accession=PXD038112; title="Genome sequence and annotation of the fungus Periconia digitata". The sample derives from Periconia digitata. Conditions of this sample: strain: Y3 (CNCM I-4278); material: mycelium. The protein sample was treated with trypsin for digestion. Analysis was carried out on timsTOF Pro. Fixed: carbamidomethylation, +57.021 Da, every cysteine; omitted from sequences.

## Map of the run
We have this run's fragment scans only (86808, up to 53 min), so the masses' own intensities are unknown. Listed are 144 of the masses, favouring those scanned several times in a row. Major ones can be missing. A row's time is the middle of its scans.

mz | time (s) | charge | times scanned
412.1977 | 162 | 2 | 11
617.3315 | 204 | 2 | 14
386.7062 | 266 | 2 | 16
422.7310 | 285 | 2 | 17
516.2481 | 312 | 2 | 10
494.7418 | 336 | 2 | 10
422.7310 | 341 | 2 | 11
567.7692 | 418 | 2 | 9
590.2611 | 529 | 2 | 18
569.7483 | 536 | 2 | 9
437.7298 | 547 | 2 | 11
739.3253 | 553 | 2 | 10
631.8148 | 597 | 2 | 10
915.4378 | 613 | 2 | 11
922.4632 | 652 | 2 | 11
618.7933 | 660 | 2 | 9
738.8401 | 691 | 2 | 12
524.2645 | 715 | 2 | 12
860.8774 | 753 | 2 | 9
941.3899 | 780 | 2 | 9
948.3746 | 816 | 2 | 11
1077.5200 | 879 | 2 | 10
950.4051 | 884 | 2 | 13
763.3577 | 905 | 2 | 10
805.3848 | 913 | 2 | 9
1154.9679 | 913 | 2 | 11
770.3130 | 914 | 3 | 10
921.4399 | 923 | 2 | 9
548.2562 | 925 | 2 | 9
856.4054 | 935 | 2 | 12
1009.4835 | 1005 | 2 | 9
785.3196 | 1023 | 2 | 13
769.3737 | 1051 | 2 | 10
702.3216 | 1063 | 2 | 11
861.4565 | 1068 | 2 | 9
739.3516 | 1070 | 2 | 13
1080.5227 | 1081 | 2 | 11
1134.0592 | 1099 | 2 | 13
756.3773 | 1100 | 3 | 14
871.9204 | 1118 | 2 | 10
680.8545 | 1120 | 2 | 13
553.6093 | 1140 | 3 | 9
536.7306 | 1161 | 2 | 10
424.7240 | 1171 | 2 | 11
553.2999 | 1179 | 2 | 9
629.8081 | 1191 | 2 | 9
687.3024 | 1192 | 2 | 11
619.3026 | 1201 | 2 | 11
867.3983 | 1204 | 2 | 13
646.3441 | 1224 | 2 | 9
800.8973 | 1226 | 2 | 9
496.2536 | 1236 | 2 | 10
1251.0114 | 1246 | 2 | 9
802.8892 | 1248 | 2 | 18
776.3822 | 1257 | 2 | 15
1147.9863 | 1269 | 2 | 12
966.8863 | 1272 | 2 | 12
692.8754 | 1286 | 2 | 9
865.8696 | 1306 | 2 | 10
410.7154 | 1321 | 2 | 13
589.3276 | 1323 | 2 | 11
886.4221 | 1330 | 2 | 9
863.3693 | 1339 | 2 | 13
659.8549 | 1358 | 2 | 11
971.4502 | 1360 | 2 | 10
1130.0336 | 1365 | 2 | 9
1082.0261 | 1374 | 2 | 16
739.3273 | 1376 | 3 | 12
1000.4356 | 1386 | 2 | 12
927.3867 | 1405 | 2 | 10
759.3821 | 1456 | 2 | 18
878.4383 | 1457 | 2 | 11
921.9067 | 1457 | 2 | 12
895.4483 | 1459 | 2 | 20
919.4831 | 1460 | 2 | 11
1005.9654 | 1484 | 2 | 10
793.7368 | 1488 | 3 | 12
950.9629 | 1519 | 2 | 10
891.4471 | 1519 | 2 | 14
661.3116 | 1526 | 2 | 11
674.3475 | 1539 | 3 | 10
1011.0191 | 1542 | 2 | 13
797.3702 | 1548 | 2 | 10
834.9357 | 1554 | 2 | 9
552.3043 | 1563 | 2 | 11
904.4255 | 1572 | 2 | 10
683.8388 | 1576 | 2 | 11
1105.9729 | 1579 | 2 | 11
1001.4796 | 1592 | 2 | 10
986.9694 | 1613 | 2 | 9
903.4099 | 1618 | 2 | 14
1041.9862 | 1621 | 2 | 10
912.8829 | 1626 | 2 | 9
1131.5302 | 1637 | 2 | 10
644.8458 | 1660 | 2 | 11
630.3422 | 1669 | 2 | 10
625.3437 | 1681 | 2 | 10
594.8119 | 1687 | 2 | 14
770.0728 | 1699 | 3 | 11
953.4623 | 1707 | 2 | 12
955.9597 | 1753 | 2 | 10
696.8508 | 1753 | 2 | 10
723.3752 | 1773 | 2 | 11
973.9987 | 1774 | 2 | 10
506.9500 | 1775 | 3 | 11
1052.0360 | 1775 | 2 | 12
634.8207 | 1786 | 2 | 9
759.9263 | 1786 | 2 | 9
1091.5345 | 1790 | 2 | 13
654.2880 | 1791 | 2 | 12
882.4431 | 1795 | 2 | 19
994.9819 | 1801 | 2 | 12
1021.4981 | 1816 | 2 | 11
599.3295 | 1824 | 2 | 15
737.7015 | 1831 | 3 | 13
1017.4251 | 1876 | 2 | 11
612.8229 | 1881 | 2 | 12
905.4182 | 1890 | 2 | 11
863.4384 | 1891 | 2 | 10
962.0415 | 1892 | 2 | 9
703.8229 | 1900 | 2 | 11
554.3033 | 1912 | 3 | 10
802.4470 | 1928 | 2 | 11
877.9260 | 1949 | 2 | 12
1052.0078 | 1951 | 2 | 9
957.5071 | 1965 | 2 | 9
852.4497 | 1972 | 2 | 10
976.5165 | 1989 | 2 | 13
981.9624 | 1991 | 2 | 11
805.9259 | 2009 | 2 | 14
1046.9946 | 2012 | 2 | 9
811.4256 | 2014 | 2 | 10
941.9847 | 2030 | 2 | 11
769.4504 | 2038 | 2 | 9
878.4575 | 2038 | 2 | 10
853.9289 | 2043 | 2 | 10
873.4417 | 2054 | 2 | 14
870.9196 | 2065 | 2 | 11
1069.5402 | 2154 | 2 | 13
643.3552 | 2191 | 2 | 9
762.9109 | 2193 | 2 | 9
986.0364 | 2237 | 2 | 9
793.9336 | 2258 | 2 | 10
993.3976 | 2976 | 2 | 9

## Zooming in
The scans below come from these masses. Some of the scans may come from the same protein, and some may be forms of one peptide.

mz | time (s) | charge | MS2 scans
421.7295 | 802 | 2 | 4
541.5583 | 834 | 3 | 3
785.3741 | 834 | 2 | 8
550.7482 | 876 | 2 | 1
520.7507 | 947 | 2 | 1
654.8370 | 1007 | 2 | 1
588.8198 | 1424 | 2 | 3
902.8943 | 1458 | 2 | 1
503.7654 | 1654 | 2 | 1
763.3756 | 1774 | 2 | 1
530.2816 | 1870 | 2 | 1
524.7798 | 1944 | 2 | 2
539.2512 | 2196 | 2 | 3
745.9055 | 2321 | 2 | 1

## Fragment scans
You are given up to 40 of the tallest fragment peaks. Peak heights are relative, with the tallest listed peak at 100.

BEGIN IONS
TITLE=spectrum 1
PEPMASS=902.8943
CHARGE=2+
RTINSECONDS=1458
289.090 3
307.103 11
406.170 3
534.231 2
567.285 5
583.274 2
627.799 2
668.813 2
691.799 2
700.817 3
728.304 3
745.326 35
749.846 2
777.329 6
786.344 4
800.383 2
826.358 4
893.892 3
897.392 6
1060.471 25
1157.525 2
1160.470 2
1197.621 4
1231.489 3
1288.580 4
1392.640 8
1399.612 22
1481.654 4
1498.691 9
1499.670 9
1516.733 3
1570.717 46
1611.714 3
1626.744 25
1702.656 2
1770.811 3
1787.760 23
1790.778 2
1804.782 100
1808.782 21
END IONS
First choice: AYPELAHDYPNQVQC
Confidence in the match: 99%
Fragment ions: 307.103 (y2), 406.170 (y3), 534.231 (y4), 567.285 (int(PNQVQ)), 691.799 (b12-17^2), 728.304 (y6-17), 745.326 (y6), 749.846 (b13^2), 777.329 (y13-17^2), 893.892 (parent-18^2), 897.392 (b8), 1060.471 (b9), 1157.525 (b10), 1160.470 (y9), 1231.489 (y10), 1399.612 (b12), 1481.654 (b13-17), 1498.691 (b13), 1570.717 (y13), 1626.744 (b14), 1804.782 (parent)

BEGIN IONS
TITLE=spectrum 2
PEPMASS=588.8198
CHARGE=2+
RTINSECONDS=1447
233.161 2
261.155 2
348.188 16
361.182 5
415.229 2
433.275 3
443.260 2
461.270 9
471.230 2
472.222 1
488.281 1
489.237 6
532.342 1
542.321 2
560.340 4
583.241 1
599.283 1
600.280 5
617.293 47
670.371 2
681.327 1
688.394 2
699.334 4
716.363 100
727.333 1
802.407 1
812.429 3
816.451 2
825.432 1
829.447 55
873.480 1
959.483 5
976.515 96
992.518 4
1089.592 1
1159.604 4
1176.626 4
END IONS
First choice: SIFIVQQGER
Confidence in the match: 99%
Fragment ions: 233.161 (int(IF-28)), 261.155 (int(IF)), 348.188 (b3), 361.182 (y3), 415.229 (y7^2), 433.275 (a4), 443.260 (b4-18), 461.270 (b4), 471.230 (y4-18), 488.281 (int(FIVQ)), 489.237 (y4), 532.342 (a5), 542.321 (b5-18), 560.340 (b5), 599.283 (y5-18), 600.280 (y5-17), 617.293 (y5), 688.394 (b6), 699.334 (y6-17), 716.363 (y6), 812.429 (y7-17), 816.451 (b7), 829.447 (y7), 873.480 (b8), 959.483 (y8-17), 976.515 (y8), 1089.592 (y9), 1176.626 (parent)

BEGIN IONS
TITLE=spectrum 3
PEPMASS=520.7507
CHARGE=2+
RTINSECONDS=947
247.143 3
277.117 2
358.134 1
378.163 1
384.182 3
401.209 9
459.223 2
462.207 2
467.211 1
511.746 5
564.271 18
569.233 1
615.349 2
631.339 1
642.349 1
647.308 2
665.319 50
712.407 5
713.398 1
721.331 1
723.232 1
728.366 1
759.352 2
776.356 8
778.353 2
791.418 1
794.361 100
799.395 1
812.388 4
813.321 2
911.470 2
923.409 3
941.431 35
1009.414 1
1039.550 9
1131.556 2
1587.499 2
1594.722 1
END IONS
First choice: VFETYPER
Confidence in the match: 99%
Fragment ions: 247.143 (b2), 277.117 (int(FE)), 378.163 (int(FET)), 384.182 (y3-17), 401.209 (y3), 459.223 (b4-18), 462.207 (y7-18^2), 511.746 (parent-18^2), 564.271 (y4), 647.308 (y5-18), 665.319 (y5), 776.356 (y6-18), 794.361 (y6), 923.409 (y7-18), 941.431 (y7)

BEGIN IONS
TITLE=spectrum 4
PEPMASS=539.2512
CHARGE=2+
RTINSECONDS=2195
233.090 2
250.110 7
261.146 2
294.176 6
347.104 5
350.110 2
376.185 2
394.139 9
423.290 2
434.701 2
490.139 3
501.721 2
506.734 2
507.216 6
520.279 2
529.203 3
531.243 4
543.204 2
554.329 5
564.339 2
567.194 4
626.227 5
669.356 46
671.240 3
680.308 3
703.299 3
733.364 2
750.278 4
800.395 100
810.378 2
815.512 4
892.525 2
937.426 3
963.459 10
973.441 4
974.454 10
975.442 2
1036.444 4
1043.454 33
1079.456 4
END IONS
First choice: NYMDFIFK
Confidence in the match: 99%
Fragment ions: 294.176 (y2), 376.185 (int(DFI)), 394.139 (int(MDF)), 554.329 (y4), 669.356 (y5), 671.240 (b5), 800.395 (y6), 963.459 (y7)

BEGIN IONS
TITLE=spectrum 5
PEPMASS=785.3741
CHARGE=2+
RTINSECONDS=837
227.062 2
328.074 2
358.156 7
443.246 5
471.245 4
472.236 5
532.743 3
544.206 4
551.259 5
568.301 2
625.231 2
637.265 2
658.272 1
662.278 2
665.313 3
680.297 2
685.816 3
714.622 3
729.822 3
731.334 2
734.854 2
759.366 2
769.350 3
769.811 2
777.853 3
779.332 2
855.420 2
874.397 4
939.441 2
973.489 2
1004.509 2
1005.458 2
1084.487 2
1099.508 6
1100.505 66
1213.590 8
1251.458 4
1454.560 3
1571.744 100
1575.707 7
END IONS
First choice: IEDLPQDQQEQAR
Confidence in the match: 90%
Fragment ions: 358.156 (b3), 443.246 (a4), 471.245 (b4), 568.301 (b5), 759.366 (y6), 874.397 (y7), 939.441 (b8), 1099.508 (y9)

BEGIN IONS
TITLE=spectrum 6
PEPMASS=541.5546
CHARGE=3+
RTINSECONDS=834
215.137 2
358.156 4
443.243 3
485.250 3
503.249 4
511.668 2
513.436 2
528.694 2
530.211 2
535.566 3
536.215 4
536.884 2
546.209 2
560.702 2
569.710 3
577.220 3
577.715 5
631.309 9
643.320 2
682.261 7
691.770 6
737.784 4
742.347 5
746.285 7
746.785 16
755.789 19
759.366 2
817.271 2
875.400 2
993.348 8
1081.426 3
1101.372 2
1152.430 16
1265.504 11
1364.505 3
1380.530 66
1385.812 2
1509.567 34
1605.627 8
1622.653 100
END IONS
Compared with scan 5, the neutral mass is about 52.91 Da heavier. Recurring here: that scan's b3 and y6. Moved by the same mass: scan 5's y9 to 1152.430.
First choice: IEDLPQDQQEQAR plus an iron(III) ion in place of three protons (+52.911 Da), site not determined
Confidence in the match: 90%
Fragment ions: 215.137 (a2), 358.156 (b3), 485.250 (y4-18), 503.249 (y4), 631.309 (y5), 682.261 (y11-17^2), 742.347 (y6-17), 746.285 (y12-18^2), 746.785 (y12-17^2), 759.366 (y6), 1152.430 (y9), 1265.504 (y10), 1380.530 (y11), 1509.567 (y12), 1622.653 (parent)

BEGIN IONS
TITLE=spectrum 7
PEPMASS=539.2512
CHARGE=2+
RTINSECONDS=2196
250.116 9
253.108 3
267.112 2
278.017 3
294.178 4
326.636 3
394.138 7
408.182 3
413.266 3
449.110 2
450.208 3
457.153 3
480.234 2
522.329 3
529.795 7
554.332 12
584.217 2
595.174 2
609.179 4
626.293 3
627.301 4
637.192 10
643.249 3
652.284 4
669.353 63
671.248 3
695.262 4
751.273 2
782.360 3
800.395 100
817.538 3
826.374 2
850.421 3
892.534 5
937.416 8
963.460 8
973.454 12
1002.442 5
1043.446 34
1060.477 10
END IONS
The same precursor as scan 4 and at about the same time. Shared peaks include scan 4's b5, y2, y4, y5, y6 and y7.
First choice: NYMDFIFK
Confidence in the match: 99%
Fragment ions: 250.116 (a2), 294.178 (y2), 394.138 (int(MDF)), 554.332 (y4), 643.249 (a5), 669.353 (y5), 671.248 (b5), 800.395 (y6), 963.460 (y7)

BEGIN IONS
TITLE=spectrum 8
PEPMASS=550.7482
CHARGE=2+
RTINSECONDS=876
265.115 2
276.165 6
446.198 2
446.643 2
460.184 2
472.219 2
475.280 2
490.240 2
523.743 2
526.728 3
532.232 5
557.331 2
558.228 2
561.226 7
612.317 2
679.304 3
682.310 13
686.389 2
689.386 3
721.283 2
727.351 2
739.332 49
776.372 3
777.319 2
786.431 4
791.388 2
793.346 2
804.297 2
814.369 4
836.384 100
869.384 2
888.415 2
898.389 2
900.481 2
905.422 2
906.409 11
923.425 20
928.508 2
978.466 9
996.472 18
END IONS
First choice: TYPGGSFDTR
Confidence in the match: 60%
Fragment ions: 265.115 (b2), 276.165 (y2), 446.198 (int(PGGSF)), 561.226 (int(PGGSFD)), 682.310 (y6), 739.332 (y7), 836.384 (y8)

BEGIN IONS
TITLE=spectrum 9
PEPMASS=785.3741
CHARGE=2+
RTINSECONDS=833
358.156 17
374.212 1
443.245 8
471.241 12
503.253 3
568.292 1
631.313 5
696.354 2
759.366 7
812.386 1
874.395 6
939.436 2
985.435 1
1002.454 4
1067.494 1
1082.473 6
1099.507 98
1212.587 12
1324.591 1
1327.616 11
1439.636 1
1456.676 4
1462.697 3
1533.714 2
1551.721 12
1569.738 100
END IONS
Same precursor as scan 5 and at about the same time. Recurring here: scan 5's b3, b4, b5, b8, y6, y7 and y9.
First choice: IEDLPQDQQEQAR
Confidence in the match: 99%
Fragment ions: 358.156 (b3), 374.212 (y3), 443.245 (a4), 471.241 (b4), 503.253 (y4), 568.292 (b5), 631.313 (y5), 696.354 (b6), 759.366 (y6), 874.395 (y7), 939.436 (b8), 985.435 (y8-17), 1002.454 (y8), 1067.494 (b9), 1082.473 (y9-17), 1099.507 (y9), 1212.587 (y10), 1324.591 (b11), 1327.616 (y11), 1439.636 (y12-17), 1569.738 (parent)

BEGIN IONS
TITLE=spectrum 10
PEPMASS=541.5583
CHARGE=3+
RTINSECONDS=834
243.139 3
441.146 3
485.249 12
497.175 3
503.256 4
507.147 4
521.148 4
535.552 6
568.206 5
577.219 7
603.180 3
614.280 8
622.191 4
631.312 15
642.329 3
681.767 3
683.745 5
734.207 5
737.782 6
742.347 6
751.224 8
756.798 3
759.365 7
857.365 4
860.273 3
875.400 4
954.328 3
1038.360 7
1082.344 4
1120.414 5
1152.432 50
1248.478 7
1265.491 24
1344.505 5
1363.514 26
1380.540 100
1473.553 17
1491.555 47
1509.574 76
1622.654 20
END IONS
The same precursor as scan 6 and at about the same time. Shared peaks include that scan's y4, y5, y6, y9, y10, y11 and y12.
First choice: IEDLPQDQQEQAR and an iron(III) ion in place of three protons (+52.911 Da), position not fixed by the fragments
Confidence in the match: 90%
Fragment ions: 485.249 (y4-18), 503.256 (y4), 535.552 (parent-18^3), 568.206 (y9-17^2), 614.280 (y5-17), 631.312 (y5), 681.767 (y11-18^2), 742.347 (y6-17), 759.365 (y6), 1038.360 (y8-17), 1120.414 (b9), 1152.432 (y9), 1248.478 (y10-17), 1265.491 (y10), 1363.514 (y11-17), 1380.540 (y11), 1491.555 (y12-18), 1509.574 (y12), 1622.654 (parent)

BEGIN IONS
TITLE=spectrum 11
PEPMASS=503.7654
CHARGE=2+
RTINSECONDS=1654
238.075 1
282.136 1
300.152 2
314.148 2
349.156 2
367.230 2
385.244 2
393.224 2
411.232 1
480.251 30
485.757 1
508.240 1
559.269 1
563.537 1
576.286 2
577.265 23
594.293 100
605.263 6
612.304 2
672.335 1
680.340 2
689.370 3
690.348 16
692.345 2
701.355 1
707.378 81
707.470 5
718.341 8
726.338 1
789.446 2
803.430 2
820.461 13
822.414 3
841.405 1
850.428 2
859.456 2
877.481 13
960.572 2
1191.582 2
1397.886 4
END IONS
First choice: EGLLNSFAR
Confidence in the match: 99%
Fragment ions: 300.152 (b3), 393.224 (y3), 480.251 (y4), 576.286 (y5-18), 577.265 (y5-17), 594.293 (y5), 689.370 (y6-18), 690.348 (y6-17), 707.378 (y6), 803.430 (y7-17), 820.461 (y7), 877.481 (y8)

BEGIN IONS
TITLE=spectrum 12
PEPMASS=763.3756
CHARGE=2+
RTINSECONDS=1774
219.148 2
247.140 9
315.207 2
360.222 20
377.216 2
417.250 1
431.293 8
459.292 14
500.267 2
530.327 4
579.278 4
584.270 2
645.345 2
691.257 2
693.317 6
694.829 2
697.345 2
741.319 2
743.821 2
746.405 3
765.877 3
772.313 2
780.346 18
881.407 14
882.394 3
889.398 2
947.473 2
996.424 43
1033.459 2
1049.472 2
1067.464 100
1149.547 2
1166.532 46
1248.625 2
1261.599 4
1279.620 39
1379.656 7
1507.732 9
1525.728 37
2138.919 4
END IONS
First choice: FVLVADTSNSDVMK
Confidence in the match: 99%
Fragment ions: 219.148 (a2), 247.140 (b2), 360.222 (b3), 377.216 (y3), 459.292 (b4), 530.327 (b5), 579.278 (y5), 645.345 (b6), 693.317 (y6), 746.405 (b7), 780.346 (y7), 881.407 (y8), 947.473 (b9), 996.424 (y9), 1049.472 (y10-18), 1067.464 (y10), 1149.547 (b11), 1166.532 (y11), 1248.625 (b12), 1261.599 (y12-18), 1279.620 (y12), 1379.656 (b13)

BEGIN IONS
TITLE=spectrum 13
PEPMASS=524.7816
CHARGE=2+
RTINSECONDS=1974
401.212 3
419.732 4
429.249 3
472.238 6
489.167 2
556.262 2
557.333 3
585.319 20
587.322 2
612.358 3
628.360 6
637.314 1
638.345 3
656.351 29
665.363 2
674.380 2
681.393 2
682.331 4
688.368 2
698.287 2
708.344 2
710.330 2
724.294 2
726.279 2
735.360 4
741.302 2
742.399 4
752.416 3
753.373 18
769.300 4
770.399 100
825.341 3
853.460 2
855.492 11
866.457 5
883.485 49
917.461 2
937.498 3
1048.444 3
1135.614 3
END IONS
First choice: KVDELANIF
Confidence in the match: 98%
Fragment ions: 472.238 (b4), 585.319 (b5), 628.360 (a6), 638.345 (b6-18), 656.351 (b6), 688.368 (y6-18), 742.399 (a7), 753.373 (b7-17), 770.399 (b7), 855.492 (a8), 866.457 (b8-17), 883.485 (b8)

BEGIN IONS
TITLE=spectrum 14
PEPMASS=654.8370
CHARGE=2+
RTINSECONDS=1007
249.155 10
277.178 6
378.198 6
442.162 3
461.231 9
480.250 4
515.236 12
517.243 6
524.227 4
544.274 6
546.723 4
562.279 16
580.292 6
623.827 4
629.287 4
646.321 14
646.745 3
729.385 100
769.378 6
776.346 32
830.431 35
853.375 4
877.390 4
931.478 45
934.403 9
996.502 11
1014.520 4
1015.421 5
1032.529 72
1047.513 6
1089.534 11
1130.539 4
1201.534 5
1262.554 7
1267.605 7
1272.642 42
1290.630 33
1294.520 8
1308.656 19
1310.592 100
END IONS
First choice: YLTTTPEQVTR
Confidence in the match: 90%
Fragment ions: 249.155 (a2), 378.198 (b3), 461.231 (b4-18), 562.279 (b5-18), 580.292 (b5), 646.321 (parent-17^2), 729.385 (y6), 830.431 (y7), 931.478 (y8), 1014.520 (y9-18), 1032.529 (y9)

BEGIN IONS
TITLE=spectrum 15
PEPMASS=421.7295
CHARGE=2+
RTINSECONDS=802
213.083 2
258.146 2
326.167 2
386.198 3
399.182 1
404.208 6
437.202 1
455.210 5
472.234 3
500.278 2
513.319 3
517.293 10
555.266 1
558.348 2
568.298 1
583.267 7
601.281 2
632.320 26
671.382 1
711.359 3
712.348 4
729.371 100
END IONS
First choice: IPDIEQK
Confidence in the match: 99%
Fragment ions: 213.083 (int(PD)), 258.146 (y2-17), 326.167 (b3), 386.198 (y3-18), 404.208 (y3), 455.210 (int(PDIE)), 517.293 (y4), 568.298 (b5), 583.267 (int(PDIEQ)), 632.320 (y5), 711.359 (y6-18), 712.348 (y6-17), 729.371 (y6)

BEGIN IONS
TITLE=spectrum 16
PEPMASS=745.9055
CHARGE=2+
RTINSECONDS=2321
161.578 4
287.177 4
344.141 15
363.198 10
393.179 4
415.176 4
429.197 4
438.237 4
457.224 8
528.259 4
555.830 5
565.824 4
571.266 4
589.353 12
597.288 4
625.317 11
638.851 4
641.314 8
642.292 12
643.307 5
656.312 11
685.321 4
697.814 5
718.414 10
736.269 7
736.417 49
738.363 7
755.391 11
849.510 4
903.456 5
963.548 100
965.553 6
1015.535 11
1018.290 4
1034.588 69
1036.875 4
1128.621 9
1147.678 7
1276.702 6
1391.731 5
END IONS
First choice: VDELANIFLIDTK
Confidence in the match: 99%
Fragment ions: 344.141 (b3), 429.197 (int(DELA)), 457.224 (b4), 528.259 (b5), 565.824 (y10-17^2), 589.353 (y5), 638.851 (y11^2), 642.292 (b6), 718.414 (y6-18), 736.417 (y6), 738.363 (b7-17), 755.391 (b7), 849.510 (y7), 963.548 (y8), 1015.535 (b9), 1034.588 (y9), 1128.621 (b10), 1147.678 (y10), 1276.702 (y11), 1391.731 (y12)

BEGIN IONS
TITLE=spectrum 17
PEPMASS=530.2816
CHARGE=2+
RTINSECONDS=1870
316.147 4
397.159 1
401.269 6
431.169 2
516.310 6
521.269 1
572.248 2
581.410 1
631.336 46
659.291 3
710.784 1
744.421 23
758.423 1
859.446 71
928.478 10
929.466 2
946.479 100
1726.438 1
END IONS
First choice: ISDIDDILR
Confidence in the match: 99%
Fragment ions: 316.147 (b3), 516.310 (y4), 631.336 (y5), 659.291 (b6), 744.421 (y6), 859.446 (y7), 946.479 (y8)

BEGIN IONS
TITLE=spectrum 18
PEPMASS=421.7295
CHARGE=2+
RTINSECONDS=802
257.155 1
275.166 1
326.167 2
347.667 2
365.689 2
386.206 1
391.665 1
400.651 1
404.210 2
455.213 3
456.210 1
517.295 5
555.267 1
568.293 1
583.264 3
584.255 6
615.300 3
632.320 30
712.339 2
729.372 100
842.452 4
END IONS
The same precursor as scan 15 and at about the same time. Recurring here: scan 15's b3, b5, y3, y4, y5 and y6.
First choice: IPDIEQK
Confidence in the match: 99%
Fragment ions: 275.166 (y2), 326.167 (b3), 404.210 (y3), 455.213 (int(PDIE)), 517.295 (y4), 568.293 (b5), 583.264 (int(PDIEQ)), 615.300 (y5-17), 632.320 (y5), 712.339 (y6-17), 729.372 (y6), 842.452 (parent)

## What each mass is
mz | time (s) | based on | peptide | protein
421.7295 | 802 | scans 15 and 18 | IPDIEQK | Phosphatidate phosphatase APP1 catalytic domain-containing protein (A0A9W4UHE5)
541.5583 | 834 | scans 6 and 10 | IEDLPQDQQEQAR, carrying an iron(III) ion in place of three protons (+52.911 Da) at an undetermined site | Phosphatidate phosphatase APP1 catalytic domain-containing protein (A0A9W4UHE5)
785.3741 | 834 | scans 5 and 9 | IEDLPQDQQEQAR | Phosphatidate phosphatase APP1 catalytic domain-containing protein (A0A9W4UHE5)
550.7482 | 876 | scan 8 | TYPGGSFDTR (uncertain) | Phosphatidate phosphatase APP1 catalytic domain-containing protein (A0A9W4UHE5), if the peptide is right
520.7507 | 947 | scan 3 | VFETYPER | Phosphatidate phosphatase APP1 catalytic domain-containing protein (A0A9W4UHE5)
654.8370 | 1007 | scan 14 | YLTTTPEQVTR | Phosphatidate phosphatase APP1 catalytic domain-containing protein (A0A9W4UHE5)
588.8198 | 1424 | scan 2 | SIFIVQQGER | Phosphatidate phosphatase APP1 catalytic domain-containing protein (A0A9W4UHE5)
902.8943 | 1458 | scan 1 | AYPELAHDYPNQVQC | Phosphatidate phosphatase APP1 catalytic domain-containing protein (A0A9W4UHE5)
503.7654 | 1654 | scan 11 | EGLLNSFAR | Phosphatidate phosphatase APP1 catalytic domain-containing protein (A0A9W4UHE5)
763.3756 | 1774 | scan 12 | FVLVADTSNSDVMK | Phosphatidate phosphatase APP1 catalytic domain-containing protein (A0A9W4UHE5)
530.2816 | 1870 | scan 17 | ISDIDDILR | Phosphatidate phosphatase APP1 catalytic domain-containing protein (A0A9W4UHE5)
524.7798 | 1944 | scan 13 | KVDELANIF | Phosphatidate phosphatase APP1 catalytic domain-containing protein (A0A9W4UHE5)
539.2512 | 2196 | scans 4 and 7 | NYMDFIFK | Phosphatidate phosphatase APP1 catalytic domain-containing protein (A0A9W4UHE5)
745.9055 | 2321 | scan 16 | VDELANIFLIDTK | Phosphatidate phosphatase APP1 catalytic domain-containing protein (A0A9W4UHE5)

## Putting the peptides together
- Scans 1, 2, 3, 4, 5, 6, 7, 9, 10, 11, 12, 13, 14, 15, 16, 17 and 18: 12 peptides of Phosphatidate phosphatase APP1 catalytic domain-containing protein (PDIGIT_LOCUS8128, A0A9W4UHE5). These scans cover residues 149-182, 187-196, 292-300, 309-317, 344-362, 393-400 and 402-430 of its 526 residues. Scan 8 may belong here too.